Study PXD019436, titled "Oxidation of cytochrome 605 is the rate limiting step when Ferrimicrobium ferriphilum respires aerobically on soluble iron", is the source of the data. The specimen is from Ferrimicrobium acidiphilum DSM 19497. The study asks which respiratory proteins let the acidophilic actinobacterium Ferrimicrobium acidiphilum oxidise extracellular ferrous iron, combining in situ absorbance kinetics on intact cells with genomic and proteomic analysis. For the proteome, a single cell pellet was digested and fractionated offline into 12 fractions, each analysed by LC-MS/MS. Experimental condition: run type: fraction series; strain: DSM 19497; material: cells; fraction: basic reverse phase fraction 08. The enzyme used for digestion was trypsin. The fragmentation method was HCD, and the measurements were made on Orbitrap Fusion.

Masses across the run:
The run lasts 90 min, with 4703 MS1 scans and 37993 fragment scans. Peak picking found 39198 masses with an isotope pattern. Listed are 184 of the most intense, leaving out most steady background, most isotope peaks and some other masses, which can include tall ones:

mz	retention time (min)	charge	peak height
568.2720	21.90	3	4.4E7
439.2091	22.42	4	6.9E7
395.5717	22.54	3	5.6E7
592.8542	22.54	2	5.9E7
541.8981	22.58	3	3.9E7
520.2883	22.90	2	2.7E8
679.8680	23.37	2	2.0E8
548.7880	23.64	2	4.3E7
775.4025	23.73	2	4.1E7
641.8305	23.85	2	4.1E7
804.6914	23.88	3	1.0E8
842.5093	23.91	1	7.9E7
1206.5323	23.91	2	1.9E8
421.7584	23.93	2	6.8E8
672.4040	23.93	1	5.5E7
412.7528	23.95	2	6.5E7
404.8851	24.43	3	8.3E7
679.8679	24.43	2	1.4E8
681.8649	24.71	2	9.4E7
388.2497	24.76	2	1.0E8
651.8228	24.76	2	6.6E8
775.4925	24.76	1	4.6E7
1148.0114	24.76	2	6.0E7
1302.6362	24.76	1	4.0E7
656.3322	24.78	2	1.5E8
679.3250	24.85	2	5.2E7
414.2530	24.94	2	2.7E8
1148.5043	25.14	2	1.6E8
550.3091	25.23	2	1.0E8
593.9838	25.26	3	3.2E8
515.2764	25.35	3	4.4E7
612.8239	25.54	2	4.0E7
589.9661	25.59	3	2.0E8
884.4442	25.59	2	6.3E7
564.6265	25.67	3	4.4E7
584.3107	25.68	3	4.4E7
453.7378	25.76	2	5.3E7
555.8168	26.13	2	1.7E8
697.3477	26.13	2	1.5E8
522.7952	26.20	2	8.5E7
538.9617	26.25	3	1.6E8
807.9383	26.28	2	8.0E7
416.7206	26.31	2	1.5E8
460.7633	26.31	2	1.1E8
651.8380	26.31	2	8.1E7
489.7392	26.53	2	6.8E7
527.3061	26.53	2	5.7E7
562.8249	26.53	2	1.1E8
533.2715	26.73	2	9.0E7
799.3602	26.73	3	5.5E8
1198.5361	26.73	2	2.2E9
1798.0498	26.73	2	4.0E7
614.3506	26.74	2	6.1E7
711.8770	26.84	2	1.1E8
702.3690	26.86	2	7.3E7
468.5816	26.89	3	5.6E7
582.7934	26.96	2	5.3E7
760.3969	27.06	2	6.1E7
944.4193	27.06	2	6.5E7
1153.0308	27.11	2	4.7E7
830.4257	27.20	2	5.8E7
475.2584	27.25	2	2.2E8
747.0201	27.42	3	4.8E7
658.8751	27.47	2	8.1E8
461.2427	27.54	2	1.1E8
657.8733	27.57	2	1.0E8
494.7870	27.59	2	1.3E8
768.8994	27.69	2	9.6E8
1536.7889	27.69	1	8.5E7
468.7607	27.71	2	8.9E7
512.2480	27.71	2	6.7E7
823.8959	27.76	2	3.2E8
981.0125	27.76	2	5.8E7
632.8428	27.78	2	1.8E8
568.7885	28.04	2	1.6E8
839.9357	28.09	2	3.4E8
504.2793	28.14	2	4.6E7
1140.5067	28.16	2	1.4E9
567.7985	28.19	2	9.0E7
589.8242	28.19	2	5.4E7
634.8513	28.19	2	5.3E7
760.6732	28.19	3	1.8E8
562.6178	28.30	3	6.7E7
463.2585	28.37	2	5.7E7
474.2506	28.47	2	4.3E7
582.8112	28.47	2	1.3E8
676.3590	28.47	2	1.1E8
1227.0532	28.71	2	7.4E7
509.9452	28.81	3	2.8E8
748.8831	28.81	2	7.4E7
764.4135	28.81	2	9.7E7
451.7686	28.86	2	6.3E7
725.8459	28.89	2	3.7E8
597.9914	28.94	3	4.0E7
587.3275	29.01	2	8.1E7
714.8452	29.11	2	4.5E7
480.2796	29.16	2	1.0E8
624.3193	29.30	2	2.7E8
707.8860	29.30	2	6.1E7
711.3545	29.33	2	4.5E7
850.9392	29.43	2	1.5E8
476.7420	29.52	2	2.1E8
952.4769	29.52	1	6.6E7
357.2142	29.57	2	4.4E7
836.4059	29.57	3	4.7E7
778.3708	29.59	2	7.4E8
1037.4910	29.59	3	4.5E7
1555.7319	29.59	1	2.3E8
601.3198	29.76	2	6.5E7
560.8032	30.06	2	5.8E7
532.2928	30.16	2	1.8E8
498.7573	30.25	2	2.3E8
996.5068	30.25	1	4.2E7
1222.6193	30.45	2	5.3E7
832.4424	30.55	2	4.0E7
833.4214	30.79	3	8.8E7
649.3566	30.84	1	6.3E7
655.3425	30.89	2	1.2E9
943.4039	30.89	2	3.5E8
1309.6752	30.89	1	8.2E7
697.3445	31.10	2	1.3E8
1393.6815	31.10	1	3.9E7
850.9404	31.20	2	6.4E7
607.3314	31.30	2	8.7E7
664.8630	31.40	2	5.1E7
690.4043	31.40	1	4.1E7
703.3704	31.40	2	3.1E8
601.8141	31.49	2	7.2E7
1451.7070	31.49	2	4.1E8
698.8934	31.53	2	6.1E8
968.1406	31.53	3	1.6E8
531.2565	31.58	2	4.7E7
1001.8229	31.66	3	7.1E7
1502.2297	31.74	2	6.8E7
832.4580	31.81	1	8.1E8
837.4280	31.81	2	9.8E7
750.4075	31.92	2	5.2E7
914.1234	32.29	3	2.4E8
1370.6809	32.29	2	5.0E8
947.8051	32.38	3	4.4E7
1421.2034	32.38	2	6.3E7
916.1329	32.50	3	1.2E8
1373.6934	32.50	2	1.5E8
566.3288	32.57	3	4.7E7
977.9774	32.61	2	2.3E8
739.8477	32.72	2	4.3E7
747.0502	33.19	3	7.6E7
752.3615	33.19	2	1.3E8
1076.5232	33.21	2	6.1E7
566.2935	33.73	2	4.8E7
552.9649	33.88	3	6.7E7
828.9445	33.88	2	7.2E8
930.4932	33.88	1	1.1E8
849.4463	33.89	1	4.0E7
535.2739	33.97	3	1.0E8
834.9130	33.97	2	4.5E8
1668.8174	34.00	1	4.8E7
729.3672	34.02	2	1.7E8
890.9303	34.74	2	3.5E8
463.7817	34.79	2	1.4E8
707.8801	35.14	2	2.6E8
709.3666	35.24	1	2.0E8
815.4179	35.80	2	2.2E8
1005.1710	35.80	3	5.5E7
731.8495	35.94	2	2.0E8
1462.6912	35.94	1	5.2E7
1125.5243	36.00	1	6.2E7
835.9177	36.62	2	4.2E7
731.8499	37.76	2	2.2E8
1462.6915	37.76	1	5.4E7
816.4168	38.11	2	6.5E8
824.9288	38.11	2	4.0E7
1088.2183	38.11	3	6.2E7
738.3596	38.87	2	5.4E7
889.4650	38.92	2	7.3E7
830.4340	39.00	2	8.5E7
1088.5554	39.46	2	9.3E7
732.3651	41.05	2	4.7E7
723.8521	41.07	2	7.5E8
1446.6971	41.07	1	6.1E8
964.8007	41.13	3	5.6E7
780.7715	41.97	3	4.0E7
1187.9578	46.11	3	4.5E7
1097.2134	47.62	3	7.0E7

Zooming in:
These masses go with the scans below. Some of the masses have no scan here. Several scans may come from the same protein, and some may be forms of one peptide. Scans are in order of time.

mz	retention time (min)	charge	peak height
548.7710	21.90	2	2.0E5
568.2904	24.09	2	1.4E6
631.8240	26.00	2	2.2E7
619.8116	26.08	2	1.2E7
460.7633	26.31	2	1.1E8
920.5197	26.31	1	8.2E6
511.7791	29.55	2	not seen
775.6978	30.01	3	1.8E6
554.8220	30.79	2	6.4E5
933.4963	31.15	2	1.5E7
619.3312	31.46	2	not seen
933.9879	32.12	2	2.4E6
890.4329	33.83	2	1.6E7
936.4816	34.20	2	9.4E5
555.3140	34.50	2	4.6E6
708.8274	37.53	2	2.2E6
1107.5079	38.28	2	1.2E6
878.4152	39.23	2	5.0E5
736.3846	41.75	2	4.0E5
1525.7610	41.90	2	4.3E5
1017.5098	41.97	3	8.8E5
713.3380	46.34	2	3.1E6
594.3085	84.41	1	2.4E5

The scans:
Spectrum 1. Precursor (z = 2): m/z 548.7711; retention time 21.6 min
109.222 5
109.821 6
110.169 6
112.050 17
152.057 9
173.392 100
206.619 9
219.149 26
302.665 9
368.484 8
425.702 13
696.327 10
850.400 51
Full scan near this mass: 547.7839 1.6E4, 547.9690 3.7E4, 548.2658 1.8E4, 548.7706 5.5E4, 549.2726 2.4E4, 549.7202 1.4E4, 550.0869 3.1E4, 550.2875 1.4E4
Peak labels: 219.15 [a2], 425.70 [y8^2+], 696.33 [y6], 850.40 [y8]
Peptide candidates:
1. FVGPETM(+15.99)ATK (low, 60%)
Protein: Benzoyl-CoA-dihydrodiol lyase (boxC, A0A0D8FXP5), if the peptide is right

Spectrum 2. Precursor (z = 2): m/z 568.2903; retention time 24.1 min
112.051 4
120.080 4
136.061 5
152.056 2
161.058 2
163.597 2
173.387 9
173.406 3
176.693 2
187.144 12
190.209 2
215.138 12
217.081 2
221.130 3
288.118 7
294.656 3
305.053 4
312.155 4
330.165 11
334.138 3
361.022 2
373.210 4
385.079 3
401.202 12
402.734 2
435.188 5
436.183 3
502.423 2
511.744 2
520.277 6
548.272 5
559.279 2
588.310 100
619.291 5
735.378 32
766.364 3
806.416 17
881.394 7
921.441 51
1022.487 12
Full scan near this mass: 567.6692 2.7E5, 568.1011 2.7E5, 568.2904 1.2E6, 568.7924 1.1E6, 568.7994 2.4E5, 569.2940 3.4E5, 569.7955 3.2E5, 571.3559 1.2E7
Peak labels: 120.08 [imm F], 187.14 [a2], 215.14 [b2], 217.08 [int TD], 288.12 [int TDA], 294.66 [y5^2+], 312.16 [b3-H2O], 330.17 [b3], 334.14 [int DAF], 373.21 [a4], 401.20 [b4], 435.19 [int TDAF], 511.74 [y9^2+], 520.28 [a5], 548.27 [b5], 559.28 [parent-H2O^2+], 588.31 [y5], 735.38 [y6], 806.42 [y7], 921.44 [y8], 1022.49 [y9]
Peptide candidates:
1. LTDAFPSTQR (very high, 99%)
Protein: Antiseptic resistance protein (qacA3, A0A0D8FUK7)

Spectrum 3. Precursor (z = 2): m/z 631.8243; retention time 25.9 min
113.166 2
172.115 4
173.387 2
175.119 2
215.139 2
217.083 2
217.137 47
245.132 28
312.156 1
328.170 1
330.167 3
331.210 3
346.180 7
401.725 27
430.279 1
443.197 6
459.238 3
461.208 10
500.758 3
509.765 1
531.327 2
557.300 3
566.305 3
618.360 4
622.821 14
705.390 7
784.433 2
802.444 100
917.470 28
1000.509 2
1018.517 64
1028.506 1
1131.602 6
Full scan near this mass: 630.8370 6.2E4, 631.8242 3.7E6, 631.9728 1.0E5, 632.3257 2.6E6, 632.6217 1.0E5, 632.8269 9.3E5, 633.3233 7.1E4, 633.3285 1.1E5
Peak labels: 175.12 [y1], 215.14 [int LT], 217.08 [int TD], 217.14 [a2], 245.13 [b2], 312.16 [int LTD-H2O], 328.17 [b3-H2O], 330.17 [int LTD], 331.21 [y3], 346.18 [b3], 401.73 [y8^2+], 430.28 [y4], 443.20 [b4-H2O], 459.24 [y9^2+], 461.21 [b4], 500.76 [y10-H2O^2+], 509.77 [y10^2+], 531.33 [y5], 557.30 [y11-H2O^2+], 566.31 [y11^2+], 618.36 [y6], 622.82 [parent-H2O^2+], 705.39 [y7], 784.43 [y8-H2O], 802.44 [y8], 917.47 [y9], 1000.51 [y10-H2O], 1018.52 [y10], 1131.60 [y11]
Peptide candidates:
1. MLTDPSSTVGVR (very high, 99%)
Protein: Cell shape-determining protein MreC (mreC, A0A0D8FXX3)

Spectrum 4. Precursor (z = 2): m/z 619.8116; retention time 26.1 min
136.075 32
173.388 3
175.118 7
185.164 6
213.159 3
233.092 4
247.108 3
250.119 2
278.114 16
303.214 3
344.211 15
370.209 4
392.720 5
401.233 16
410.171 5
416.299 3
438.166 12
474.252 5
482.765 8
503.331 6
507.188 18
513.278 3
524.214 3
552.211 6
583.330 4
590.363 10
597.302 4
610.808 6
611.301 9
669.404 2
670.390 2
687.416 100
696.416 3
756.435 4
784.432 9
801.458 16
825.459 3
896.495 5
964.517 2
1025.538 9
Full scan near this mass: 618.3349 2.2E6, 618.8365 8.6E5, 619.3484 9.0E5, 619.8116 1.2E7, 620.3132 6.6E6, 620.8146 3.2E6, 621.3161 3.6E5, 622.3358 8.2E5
Peak labels: 136.08 [imm Y], 175.12 [y1], 247.11 [a2], 250.12 [int YN-CO], 278.11 [int YN], 303.21 [y2], 344.21 [y6^2+], 392.72 [y7-NH3^2+], 401.23 [y7^2+], 410.17 [a3], 416.30 [y3], 438.17 [b3], 474.25 [y8-NH3^2+], 482.77 [y8^2+], 503.33 [y4], 524.21 [a4], 552.21 [b4], 590.36 [y5], 610.81 [parent-H2O^2+], 611.30 [parent-NH3^2+], 669.40 [y6-H2O], 670.39 [y6-NH3], 687.42 [y6], 784.43 [y7-NH3], 801.46 [y7], 964.52 [y8]
Peptide candidates:
1. (-17.03)-QYYNPSSLKR (very high, 99%)
Protein: Uncharacterized protein (FEAC_25860, A0A0D8FRA9)

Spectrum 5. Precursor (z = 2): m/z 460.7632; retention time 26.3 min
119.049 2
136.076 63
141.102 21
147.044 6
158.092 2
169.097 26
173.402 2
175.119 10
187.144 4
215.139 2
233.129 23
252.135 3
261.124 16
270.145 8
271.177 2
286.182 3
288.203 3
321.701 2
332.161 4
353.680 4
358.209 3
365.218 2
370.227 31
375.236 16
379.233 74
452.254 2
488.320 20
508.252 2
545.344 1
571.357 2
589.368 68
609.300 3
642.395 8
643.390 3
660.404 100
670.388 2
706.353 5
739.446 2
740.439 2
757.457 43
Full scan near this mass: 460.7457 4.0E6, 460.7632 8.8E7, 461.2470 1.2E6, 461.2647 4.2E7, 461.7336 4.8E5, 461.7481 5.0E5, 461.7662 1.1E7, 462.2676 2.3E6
Peak labels: 136.08 [imm Y], 141.10 [int PA-CO], 158.09 [y1-NH3], 169.10 [int PA], 175.12 [y1], 187.14 [int TI-CO], 215.14 [int TI], 233.13 [a2], 252.14 [int PAT-H2O], 261.12 [b2], 270.15 [int PAT], 271.18 [y2-NH3], 286.18 [y5-H2O^2+], 288.20 [y2], 321.70 [y6-H2O^2+], 332.16 [b3], 358.21 [y3-NH3], 370.23 [y7-H2O^2+], 375.24 [y3], 379.23 [y7^2+], 452.25 [parent-NH3^2+], 488.32 [y4], 571.36 [y5-H2O], 589.37 [y5], 642.40 [y6-H2O], 660.40 [y6], 739.45 [y7-H2O], 757.46 [y7]
Peptide candidates:
1. YPATISIR (very high, 99%)
Protein: Lipoprotein (FEAC_11300, A0A0D8FY41)

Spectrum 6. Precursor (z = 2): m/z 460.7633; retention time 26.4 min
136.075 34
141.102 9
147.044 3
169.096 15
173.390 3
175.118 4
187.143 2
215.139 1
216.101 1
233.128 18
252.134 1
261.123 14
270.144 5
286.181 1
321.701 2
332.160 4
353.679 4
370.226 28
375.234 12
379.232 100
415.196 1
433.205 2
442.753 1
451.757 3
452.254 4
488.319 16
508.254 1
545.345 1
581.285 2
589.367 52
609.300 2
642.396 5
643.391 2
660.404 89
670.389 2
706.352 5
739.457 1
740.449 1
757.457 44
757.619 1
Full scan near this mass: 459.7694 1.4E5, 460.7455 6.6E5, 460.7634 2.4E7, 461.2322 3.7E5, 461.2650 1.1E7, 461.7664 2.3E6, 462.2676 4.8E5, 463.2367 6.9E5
Same precursor as scan 5 and at about the same time. Recurring here: that scan's b3, y1, y3, y4, y5, y6, y7 and y7^2+.
Peak labels: 136.08 [imm Y], 141.10 [int PA-CO], 169.10 [int PA], 175.12 [y1], 187.14 [int TI-CO], 215.14 [int TI], 233.13 [a2], 252.13 [int PAT-H2O], 261.12 [b2], 270.14 [int PAT], 286.18 [y5-H2O^2+], 321.70 [y6-H2O^2+], 332.16 [b3], 370.23 [y7-H2O^2+], 375.23 [y3], 379.23 [y7^2+], 415.20 [b4-H2O], 433.21 [b4], 451.76 [parent-H2O^2+], 452.25 [parent-NH3^2+], 488.32 [y4], 589.37 [y5], 642.40 [y6-H2O], 660.40 [y6], 757.46 [y7]
Peptide candidates:
1. YPATISIR (very high, 99%)
Protein: Lipoprotein (FEAC_11300, A0A0D8FY41)

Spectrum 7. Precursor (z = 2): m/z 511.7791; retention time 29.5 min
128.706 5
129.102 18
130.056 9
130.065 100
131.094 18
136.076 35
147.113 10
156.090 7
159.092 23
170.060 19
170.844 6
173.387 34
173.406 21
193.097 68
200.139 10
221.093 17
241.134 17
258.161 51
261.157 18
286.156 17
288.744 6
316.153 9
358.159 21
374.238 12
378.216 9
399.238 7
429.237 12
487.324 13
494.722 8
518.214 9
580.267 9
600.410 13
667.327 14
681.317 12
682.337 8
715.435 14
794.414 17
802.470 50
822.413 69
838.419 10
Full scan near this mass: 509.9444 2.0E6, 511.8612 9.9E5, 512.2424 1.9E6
Peak labels: 129.10 [y1-H2O], 136.08 [imm Y], 147.11 [y1], 193.10 [a2], 221.09 [b2], 261.16 [y2], 316.15 [int SDL], 374.24 [y3], 429.24 [int SDLL], 487.32 [y4], 600.41 [y5], 715.44 [y6], 802.47 [y7]
Peptide candidates:
1. GYSDLLINK (very high, 99%)
Protein: Type I restriction enzyme endonuclease subunit (hsdR, A0A0D8FU28)

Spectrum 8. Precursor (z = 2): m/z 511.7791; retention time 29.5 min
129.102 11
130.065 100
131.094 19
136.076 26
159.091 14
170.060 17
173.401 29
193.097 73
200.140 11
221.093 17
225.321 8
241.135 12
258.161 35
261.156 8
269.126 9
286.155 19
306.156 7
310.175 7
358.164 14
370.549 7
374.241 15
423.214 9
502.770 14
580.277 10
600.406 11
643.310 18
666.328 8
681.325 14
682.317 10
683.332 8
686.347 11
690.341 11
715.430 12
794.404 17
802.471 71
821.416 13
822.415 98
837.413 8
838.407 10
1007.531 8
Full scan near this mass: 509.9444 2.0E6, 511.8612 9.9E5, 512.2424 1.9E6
Same precursor as scan 7 and at about the same time. Recurring here: scan 7's b2, y2, y3, y5, y6 and y7.
Peak labels: 129.10 [y1-H2O], 136.08 [imm Y], 193.10 [a2], 221.09 [b2], 261.16 [y2], 374.24 [y3], 502.77 [parent-H2O^2+], 600.41 [y5], 715.43 [y6], 802.47 [y7]
Peptide candidates:
1. GYSDLLINK (very high, 99%)
Protein: Type I restriction enzyme endonuclease subunit (hsdR, A0A0D8FU28)

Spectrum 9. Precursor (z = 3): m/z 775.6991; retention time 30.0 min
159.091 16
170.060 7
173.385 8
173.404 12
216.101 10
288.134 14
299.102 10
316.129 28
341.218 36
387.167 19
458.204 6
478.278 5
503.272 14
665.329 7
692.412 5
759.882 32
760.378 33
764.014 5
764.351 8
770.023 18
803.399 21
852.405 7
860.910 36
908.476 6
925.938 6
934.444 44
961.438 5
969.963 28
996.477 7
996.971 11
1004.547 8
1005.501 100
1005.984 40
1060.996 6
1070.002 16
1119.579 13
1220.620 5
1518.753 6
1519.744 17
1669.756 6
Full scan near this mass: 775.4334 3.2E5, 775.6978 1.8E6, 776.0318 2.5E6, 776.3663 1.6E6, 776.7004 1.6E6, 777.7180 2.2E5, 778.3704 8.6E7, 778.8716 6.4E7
Peak labels: 159.09 [imm W], 288.13 [a2], 316.13 [b2], 341.22 [y3], 387.17 [b3], 458.20 [b4], 478.28 [y4], 503.27 [y9^2+], 665.33 [int PSQ(+0.98)LTH], 692.41 [y6], 759.88 [y14^2+], 760.38 [y14^2+ iso1], 770.02 [parent-NH3^3+], 803.40 [y15^2+], 852.41 [y16-NH3^2+], 860.91 [y16^2+], 908.48 [y8], 925.94 [y17-NH3^2+], 934.44 [y17^2+], 969.96 [y18^2+], 996.48 [y19-H2O^2+], 996.97 [y19-NH3^2+], 1061.00 [y20-H2O^2+], 1070.00 [y20^2+], 1119.58 [y10], 1220.62 [y11], 1518.75 [y14]
Peptide candidates:
1. WEAAFN(+0.98)SPNSTNPSQ(+0.98)LTHPPK (high, 85%)
2. WEAAFN(+0.98)SPNSTN(+0.98)PSQLTHPPK (very low, 5%)
The peaks do not settle the modification site.
Protein: Uncharacterized protein (FEAC_25860, A0A0D8FRA9)

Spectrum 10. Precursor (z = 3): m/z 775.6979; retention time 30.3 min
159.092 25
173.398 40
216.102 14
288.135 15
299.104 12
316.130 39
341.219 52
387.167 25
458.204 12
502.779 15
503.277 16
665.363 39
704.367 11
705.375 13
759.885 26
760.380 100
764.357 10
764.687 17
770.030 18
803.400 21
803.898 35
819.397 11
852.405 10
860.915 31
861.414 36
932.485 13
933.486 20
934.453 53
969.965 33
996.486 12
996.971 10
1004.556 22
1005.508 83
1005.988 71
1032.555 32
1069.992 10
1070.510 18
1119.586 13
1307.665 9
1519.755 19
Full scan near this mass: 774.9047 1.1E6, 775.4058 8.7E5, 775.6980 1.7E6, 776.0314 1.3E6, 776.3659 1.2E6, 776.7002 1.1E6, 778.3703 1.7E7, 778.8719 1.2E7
The same precursor as scan 9 and at about the same time. A modification may sit on another residue here, which would move the fragments between the two sites. The peaks in common include that scan's b3, b4, y3, y10, y16^2+, y17^2+, y18^2+ and y20^2+.
Peak labels: 159.09 [imm W], 288.14 [a2], 316.13 [b2], 341.22 [y3], 387.17 [b3], 458.20 [b4], 502.78 [y9^2+], 503.28 [y9^2+ iso1], 760.38 [y14^2+], 770.03 [parent-NH3^3+], 803.90 [y15^2+], 852.41 [y16-NH3^2+], 860.92 [y16^2+], 861.41 [y16^2+ iso1], 934.45 [y17^2+], 969.97 [y18^2+], 996.49 [y19-H2O^2+], 996.97 [y19-NH3^2+], 1004.56 [y9], 1069.99 [y20^2+], 1119.59 [y10], 1307.67 [y12], 1519.76 [y14]
Peptide candidates:
1. WEAAFNSPN(+0.98)STN(+0.98)PSQLTHPPK (low, 60%)
2. WEAAFN(+0.98)SPNSTN(+0.98)PSQLTHPPK (very low, 35%)
The peaks do not settle the modification site.
Protein: Uncharacterized protein (FEAC_25860, A0A0D8FRA9)

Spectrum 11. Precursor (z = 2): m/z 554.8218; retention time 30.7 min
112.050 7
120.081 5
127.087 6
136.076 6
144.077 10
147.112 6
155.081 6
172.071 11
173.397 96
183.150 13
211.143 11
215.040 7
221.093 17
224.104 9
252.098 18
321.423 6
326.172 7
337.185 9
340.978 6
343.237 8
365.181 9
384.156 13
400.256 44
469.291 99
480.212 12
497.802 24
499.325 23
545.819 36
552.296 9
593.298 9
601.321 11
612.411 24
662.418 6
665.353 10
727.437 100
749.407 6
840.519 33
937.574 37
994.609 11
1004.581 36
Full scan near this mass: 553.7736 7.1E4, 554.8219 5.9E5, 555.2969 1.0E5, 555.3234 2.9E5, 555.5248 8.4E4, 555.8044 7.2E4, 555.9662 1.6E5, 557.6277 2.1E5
Peak labels: 127.09 [int GP-CO], 144.08 [a2], 147.11 [y1], 155.08 [int GP], 172.07 [b2], 183.15 [int PI-CO], 211.14 [int PI], 252.10 [b3-NH3], 326.17 [int PID], 343.24 [y3], 365.18 [b4-NH3], 400.26 [y4], 469.29 [y9^2+], 480.21 [b5-NH3], 497.80 [y10^2+], 499.33 [y5], 545.82 [parent-H2O^2+], 593.30 [b6-NH3], 612.41 [y6], 727.44 [y7], 840.52 [y8], 937.57 [y9]
Peptide candidates:
1. NGPIDLVGPVK (very high, 99%)
Protein: Lipoprotein signal peptidase (lspA1, A0A0D8FTM1)

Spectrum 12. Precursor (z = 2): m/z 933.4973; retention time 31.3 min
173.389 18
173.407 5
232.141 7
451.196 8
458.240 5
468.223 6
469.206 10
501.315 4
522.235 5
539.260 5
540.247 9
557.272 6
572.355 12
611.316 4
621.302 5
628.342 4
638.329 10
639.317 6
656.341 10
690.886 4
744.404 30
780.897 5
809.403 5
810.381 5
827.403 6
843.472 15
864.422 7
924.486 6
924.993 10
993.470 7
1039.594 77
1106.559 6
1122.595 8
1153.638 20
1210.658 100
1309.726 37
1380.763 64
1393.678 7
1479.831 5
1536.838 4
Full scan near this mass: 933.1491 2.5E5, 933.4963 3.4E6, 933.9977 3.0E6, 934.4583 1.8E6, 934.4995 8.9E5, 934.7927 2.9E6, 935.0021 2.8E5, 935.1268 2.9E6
Peak labels: 232.14 [y2], 468.22 [b6-H2O], 469.21 [b6-NH3], 501.32 [y5], 539.26 [b7-H2O], 540.25 [b7-NH3], 557.27 [b7], 572.36 [y6], 628.34 [a8], 638.33 [b8-H2O], 639.32 [b8-NH3], 656.34 [b8], 690.89 [y15^2+], 744.40 [y8], 810.38 [b10-NH3], 827.40 [b10], 843.47 [y9], 924.49 [parent-H2O^2+], 924.99 [parent-NH3^2+], 1039.59 [y11], 1122.60 [b13], 1153.64 [y12], 1210.66 [y13], 1309.73 [y14], 1380.76 [y15], 1479.83 [y16]
Peptide candidates:
1. GSANGVAVGNPVVGDAGLVGR (very high, 99%)
Protein: Cell shape-determining protein MreC (mreC, A0A0D8FXX3)

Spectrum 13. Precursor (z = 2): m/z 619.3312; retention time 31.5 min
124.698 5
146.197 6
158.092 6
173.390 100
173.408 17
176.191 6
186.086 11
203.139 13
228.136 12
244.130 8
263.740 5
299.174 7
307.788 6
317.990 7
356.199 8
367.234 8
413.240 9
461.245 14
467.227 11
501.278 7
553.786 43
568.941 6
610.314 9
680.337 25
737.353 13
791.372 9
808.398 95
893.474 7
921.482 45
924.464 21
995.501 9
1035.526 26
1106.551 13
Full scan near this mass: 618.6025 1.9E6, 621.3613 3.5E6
Peak labels: 158.09 [int NA-CO], 186.09 [int NA], 203.14 [y2], 228.14 [int LN], 299.17 [y3-H2O], 413.24 [y4-NH3], 461.25 [b9^2+], 467.23 [b4], 553.79 [b11^2+], 680.34 [b6], 737.35 [b7], 791.37 [b8-NH3], 808.40 [b8], 921.48 [b9], 1035.53 [b10], 1106.55 [b11]
Peptide candidates:
1. SHLENVGALNAL (very high, 99%)
Protein: Cell shape-determining protein MreC (mreC, A0A0D8FXX3)

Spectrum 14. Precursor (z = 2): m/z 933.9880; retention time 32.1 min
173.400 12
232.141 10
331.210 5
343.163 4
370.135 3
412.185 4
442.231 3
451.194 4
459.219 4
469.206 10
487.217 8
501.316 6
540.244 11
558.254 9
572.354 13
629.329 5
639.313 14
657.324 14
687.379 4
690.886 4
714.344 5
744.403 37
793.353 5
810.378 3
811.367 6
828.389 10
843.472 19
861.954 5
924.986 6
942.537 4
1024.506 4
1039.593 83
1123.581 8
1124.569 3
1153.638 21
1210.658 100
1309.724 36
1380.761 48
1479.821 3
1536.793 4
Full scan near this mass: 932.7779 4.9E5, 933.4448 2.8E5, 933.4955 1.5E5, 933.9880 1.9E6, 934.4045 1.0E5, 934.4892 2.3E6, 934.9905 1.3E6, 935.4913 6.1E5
Against scan 12, the neutral mass is about 0.98 Da heavier. Recurring here: that scan's y9, y11, y12, y13, y14, y15, y15^2+ and y16. Shifted by that mass: scan 12's b7 to 558.25, b8 to 657.32, b10 to 828.39, b13 to 1123.58.
Peak labels: 232.14 [y2], 331.21 [y3], 343.16 [int AN(+0.98)GV], 370.14 [b5-H2O], 459.22 [a6], 469.21 [b6-H2O], 487.22 [b6], 501.32 [y5], 540.24 [b7-H2O], 558.25 [b7], 572.35 [y6], 629.33 [a8], 639.31 [b8-H2O], 657.32 [b8], 687.38 [y7], 690.89 [y15^2+], 714.34 [b9], 744.40 [y8], 810.38 [b10-H2O], 811.37 [b10-NH3], 828.39 [b10], 843.47 [y9], 924.99 [parent-H2O^2+], 942.54 [y10], 1024.51 [b12], 1039.59 [y11], 1123.58 [b13], 1153.64 [y12], 1210.66 [y13], 1309.72 [y14], 1380.76 [y15], 1479.82 [y16]
Peptide candidates:
1. GSAN(+0.98)GVAVGNPVVGDAGLVGR (high, 95%)
Protein: Cell shape-determining protein MreC (mreC, A0A0D8FXX3)

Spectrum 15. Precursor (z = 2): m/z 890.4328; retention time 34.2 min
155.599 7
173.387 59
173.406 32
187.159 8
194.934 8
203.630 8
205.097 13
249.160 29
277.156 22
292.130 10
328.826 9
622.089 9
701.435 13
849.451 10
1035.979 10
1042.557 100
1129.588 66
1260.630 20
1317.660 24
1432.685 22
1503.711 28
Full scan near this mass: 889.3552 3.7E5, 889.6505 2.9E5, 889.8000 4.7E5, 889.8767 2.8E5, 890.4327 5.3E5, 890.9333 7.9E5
Peak labels: 249.16 [a2], 277.16 [b2], 701.44 [y7], 1042.56 [y10], 1129.59 [y11], 1260.63 [y12], 1317.66 [y13], 1432.69 [y14], 1503.71 [y15]
Peptide candidates:
1. YLADGMSPEDAGITAIR (high, 90%)
Protein: N(4)-(Beta-N-acetylglucosaminyl)-L-asparaginase (FEAC_28500, A0A0D8FQ55)

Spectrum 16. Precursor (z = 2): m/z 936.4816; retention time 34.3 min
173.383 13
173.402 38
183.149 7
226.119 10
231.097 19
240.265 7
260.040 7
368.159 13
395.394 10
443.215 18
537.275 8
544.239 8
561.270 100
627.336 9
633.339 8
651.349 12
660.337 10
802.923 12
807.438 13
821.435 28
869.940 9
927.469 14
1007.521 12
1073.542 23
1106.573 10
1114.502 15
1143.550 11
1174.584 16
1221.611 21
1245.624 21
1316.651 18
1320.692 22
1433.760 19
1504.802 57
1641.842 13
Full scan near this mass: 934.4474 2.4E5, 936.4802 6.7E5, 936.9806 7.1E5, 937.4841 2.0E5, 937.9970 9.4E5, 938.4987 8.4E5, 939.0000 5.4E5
Peak labels: 231.10 [y2], 368.16 [y3], 443.22 [b4], 537.28 [y10^2+], 627.34 [b6], 633.34 [y6-H2O], 651.35 [y6], 821.44 [b16^2+], 927.47 [parent-H2O^2+], 1007.52 [b10], 1073.54 [y10], 1106.57 [b11], 1174.58 [y11], 1221.61 [b12], 1245.62 [y12], 1316.65 [y13], 1320.69 [b13], 1433.76 [b14], 1504.80 [b15], 1641.84 [b16]
Peptide candidates:
1. ALEELAATHAVDVLAHPD (very high, 99%)
Protein: Histidinol-phosphatase (FEAC_18500, A0A0D8FTC4)

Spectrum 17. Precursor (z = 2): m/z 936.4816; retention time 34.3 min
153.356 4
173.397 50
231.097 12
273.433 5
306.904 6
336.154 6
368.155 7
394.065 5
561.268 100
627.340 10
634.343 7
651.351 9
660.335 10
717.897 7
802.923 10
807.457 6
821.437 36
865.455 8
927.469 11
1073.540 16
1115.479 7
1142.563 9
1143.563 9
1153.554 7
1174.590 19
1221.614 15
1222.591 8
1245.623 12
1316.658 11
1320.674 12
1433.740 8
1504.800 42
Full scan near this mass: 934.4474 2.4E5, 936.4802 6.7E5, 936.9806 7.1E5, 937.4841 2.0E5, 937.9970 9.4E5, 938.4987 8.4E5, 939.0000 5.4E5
The same precursor as scan 16 and at about the same time. The peaks in common include that scan's b16^2+, y2, y3, y6, y10, y11, y12 and y13.
Peak labels: 231.10 [y2], 368.16 [y3], 627.34 [b6], 651.35 [y6], 821.44 [b16^2+], 865.46 [y8], 927.47 [parent-H2O^2+], 1073.54 [y10], 1174.59 [y11], 1221.61 [b12], 1245.62 [y12], 1316.66 [y13], 1320.67 [b13], 1433.74 [b14], 1504.80 [b15]
Peptide candidates:
1. ALEELAATHAVDVLAHPD (very high, 99%)
Protein: Histidinol-phosphatase (FEAC_18500, A0A0D8FTC4)

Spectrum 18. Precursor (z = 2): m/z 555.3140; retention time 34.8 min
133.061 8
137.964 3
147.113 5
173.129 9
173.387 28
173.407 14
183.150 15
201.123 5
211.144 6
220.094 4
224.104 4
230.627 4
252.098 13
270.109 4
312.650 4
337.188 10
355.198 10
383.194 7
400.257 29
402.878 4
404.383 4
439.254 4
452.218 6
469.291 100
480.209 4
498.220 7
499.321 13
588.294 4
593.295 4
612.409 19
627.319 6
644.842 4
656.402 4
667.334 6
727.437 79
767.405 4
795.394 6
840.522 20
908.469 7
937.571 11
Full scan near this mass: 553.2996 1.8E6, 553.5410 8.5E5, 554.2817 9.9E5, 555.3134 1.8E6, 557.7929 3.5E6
Against scan 11, the neutral mass is about 0.98 Da heavier. Recurring here: scan 11's y1, y4, y5, y6, y7, y8, y9 and y9^2+.
Peak labels: 147.11 [y1], 183.15 [int PI-CO], 211.14 [int PI], 252.10 [b3-H2O], 270.11 [b3], 355.20 [a4], 383.19 [b4], 400.26 [y4], 439.25 [int PIDL], 469.29 [y9^2+], 480.21 [b5-H2O], 498.22 [b5], 499.32 [y5], 593.30 [b6-H2O], 612.41 [y6], 727.44 [y7], 840.52 [y8], 937.57 [y9]
Peptide candidates:
1. N(+0.98)GPIDLVGPVK (very high, 99%)
Protein: Lipoprotein signal peptidase (lspA1, A0A0D8FTM1)

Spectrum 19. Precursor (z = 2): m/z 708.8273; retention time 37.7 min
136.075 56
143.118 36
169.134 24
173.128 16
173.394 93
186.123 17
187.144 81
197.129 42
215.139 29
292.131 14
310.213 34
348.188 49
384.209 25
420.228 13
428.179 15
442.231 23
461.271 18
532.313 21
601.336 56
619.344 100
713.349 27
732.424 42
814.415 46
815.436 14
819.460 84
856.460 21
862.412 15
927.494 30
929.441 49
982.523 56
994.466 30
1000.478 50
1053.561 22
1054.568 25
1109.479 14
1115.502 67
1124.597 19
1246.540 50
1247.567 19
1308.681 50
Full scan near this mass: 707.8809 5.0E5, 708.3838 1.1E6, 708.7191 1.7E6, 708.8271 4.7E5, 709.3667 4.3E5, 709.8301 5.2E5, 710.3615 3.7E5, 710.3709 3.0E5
Peak labels: 136.08 [imm Y], 143.12 [a2], 814.42 [y6], 929.44 [y7], 1000.48 [y8], 1115.50 [y9], 1246.54 [y10]
Peptide candidates:
1. GIMDADSFYELR (high, 90%)
Protein: Putative propionyl-CoA carboxylase beta chain 5 (accD51, A0A0D8FYL5)
Looks chimeric with: TLPVIYQPSAAYSISAISNK [z=3] - 215.14 [b2], 348.19 [y3], 461.27 [y4], 532.31 [y5], 619.34 [y6], 732.42 [y7], 819.46 [y8], 982.52 [y9], 1053.56 [y10], 1124.60 [y11], 1308.68 [y13]

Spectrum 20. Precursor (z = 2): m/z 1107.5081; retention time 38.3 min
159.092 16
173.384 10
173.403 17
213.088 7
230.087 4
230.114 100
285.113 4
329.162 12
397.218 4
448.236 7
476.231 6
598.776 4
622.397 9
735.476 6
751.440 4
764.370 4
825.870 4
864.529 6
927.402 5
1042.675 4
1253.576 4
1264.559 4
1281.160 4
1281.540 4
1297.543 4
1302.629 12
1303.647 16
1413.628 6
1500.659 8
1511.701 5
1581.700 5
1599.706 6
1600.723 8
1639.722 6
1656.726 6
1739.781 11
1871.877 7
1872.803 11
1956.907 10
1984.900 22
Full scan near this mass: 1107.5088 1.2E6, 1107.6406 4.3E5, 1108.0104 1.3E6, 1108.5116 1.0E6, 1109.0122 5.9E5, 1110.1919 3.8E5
Peak labels: 159.09 [imm W], 213.09 [y2-NH3], 230.11 [y2], 329.16 [b3], 448.24 [a4], 476.23 [b4], 927.40 [b18-H2O^2+], 1413.63 [b12], 1500.66 [b13], 1581.70 [b14-H2O], 1599.71 [b14], 1600.72 [b14 iso1], 1639.72 [y16], 1656.73 [b15], 1739.78 [b16-H2O], 1956.91 [a19], 1984.90 [b19]
Peptide candidates:
1. AAWFVEDNLDDHSVGTGGLPN (high, 90%)
Protein: N(4)-(Beta-N-acetylglucosaminyl)-L-asparaginase (FEAC_28500, A0A0D8FQ55)

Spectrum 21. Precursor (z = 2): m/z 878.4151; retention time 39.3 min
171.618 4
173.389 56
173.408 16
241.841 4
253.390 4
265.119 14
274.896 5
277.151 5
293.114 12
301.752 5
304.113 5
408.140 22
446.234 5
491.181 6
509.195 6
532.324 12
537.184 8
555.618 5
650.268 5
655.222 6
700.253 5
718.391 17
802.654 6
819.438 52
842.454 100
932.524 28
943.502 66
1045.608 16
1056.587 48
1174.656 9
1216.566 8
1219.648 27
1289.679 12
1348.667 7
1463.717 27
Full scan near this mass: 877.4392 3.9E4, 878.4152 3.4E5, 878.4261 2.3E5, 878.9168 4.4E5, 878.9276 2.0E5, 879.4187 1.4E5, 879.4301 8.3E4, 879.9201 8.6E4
Peak labels: 265.12 [a2], 293.11 [b2], 408.14 [b3], 446.23 [y4], 537.18 [b4], 700.25 [b5], 842.45 [y7], 943.50 [y8], 1056.59 [y9], 1219.65 [y10], 1463.72 [y12]
Peptide candidates:
1. YEDEYLTPWIAAER (very high, 99%)
Protein: Putative propionyl-CoA carboxylase beta chain 5 (accD51, A0A0D8FYL5)

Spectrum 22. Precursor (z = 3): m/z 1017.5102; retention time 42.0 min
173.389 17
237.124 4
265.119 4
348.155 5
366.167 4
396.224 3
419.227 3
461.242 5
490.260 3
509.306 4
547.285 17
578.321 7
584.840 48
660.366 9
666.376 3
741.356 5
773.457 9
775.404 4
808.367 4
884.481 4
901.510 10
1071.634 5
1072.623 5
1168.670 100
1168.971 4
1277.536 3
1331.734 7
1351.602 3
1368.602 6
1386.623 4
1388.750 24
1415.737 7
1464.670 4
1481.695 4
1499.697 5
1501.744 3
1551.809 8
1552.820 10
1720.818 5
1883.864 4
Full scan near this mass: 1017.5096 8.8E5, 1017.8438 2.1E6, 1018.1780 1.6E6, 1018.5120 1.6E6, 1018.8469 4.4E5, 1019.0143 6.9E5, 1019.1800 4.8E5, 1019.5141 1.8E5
Peak labels: 237.12 [a2], 265.12 [b2], 348.16 [b3-H2O], 366.17 [b3], 396.22 [int PGLQ], 419.23 [y4], 461.24 [b4-H2O], 490.26 [y5], 509.31 [int PGLQL], 547.29 [y6], 578.32 [b5], 584.84 [y12^2+], 660.37 [y7], 666.38 [y13^2+], 773.46 [y8], 775.40 [b7-H2O], 884.48 [y9-NH3], 901.51 [y9], 1071.63 [y11], 1168.67 [y12], 1331.73 [y13], 1368.60 [b13-H2O], 1386.62 [b13], 1388.75 [y14], 1481.70 [b14-H2O], 1499.70 [b14], 1551.81 [y15], 1552.82 [y15 iso1]
Peptide candidates:
1. TYTLVNTGSTSC(+57.02)TLYGYPGLQLLGASGQK (very high, 99%)
Protein: DUF4232 domain-containing protein (FEAC_03240, A0A0D8FYV9)

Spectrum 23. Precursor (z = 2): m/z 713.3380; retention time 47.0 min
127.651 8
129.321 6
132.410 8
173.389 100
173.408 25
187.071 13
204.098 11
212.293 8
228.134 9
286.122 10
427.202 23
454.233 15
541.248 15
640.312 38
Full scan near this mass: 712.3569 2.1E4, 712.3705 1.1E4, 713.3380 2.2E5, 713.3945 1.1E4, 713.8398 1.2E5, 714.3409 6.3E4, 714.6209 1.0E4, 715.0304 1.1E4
Peak labels: 187.07 [y2-NH3], 204.10 [y2], 286.12 [a3], 427.20 [b4], 541.25 [b5], 640.31 [b6]
Peptide candidates:
1. C(+39.99)GILNVEPVAADQG (very low, 35%)
Protein: DUF4232 domain-containing protein (FEAC_03240, A0A0D8FYV9), if the peptide is right

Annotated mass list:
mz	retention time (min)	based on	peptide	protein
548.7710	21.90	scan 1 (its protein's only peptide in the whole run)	FVGPETM(+15.99)ATK (uncertain)	boxC, if the peptide is right (rests on one peptide)
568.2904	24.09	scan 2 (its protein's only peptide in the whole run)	LTDAFPSTQR	qacA3 (rests on one peptide)
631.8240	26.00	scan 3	MLTDPSSTVGVR	mreC
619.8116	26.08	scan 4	(-17.03)-QYYNPSSLKR	Uncharacterized protein (A0A0D8FRA9)
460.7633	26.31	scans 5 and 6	YPATISIR	Lipoprotein (A0A0D8FY41)
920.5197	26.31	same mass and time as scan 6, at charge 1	YPATISIR	Lipoprotein (A0A0D8FY41)
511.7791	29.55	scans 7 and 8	GYSDLLINK	hsdR
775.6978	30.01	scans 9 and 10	WEAAFN(+0.98)SPNSTNPSQ(+0.98)LTHPPK (site uncertain)	Uncharacterized protein (A0A0D8FRA9)
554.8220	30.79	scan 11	NGPIDLVGPVK	lspA1
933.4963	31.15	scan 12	GSANGVAVGNPVVGDAGLVGR	mreC
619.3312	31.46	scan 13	SHLENVGALNAL	mreC
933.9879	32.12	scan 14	GSAN(+0.98)GVAVGNPVVGDAGLVGR	mreC
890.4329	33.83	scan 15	YLADGMSPEDAGITAIR	N(4)-(Beta-N-acetylglucosaminyl)-L-asparaginase (A0A0D8FQ55)
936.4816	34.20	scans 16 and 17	ALEELAATHAVDVLAHPD	Histidinol-phosphatase (A0A0D8FTC4)
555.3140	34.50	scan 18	N(+0.98)GPIDLVGPVK	lspA1
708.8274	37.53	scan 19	GIMDADSFYELR	accD51
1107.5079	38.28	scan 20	AAWFVEDNLDDHSVGTGGLPN	N(4)-(Beta-N-acetylglucosaminyl)-L-asparaginase (A0A0D8FQ55)
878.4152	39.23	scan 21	YEDEYLTPWIAAER	accD51
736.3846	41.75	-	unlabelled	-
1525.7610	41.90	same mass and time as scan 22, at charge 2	TYTLVNTGSTSC(+57.02)TLYGYPGLQLLGASGQK	DUF4232 domain-containing protein (A0A0D8FYV9)
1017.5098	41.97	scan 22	TYTLVNTGSTSC(+57.02)TLYGYPGLQLLGASGQK	DUF4232 domain-containing protein (A0A0D8FYV9)
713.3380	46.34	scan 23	C(+39.99)GILNVEPVAADQG (only a guess)	DUF4232 domain-containing protein (A0A0D8FYV9), if the peptide is right
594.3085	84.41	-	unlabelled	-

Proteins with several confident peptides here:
- Scans 3, 12, 13 and 14: 3 peptides of Cell shape-determining protein MreC (mreC, A0A0D8FXX3). These scans cover residues 89-100, 139-159 and 172-183 of its 277 residues.
- Scans 4, 9 and 10: 2 peptides of Uncharacterized protein (FEAC_25860, A0A0D8FRA9). These scans cover residues 221-251 of its 271 residues.
- Scans 15 and 20: 2 peptides of N(4)-(Beta-N-acetylglucosaminyl)-L-asparaginase (FEAC_28500, A0A0D8FQ55). These scans cover residues 31-51 and 227-243 of its 301 residues.
- Scans 19 and 21: 2 peptides of Putative propionyl-CoA carboxylase beta chain 5 (accD51, A0A0D8FYL5). These scans cover residues 229-240 and 395-408 of its 448 residues.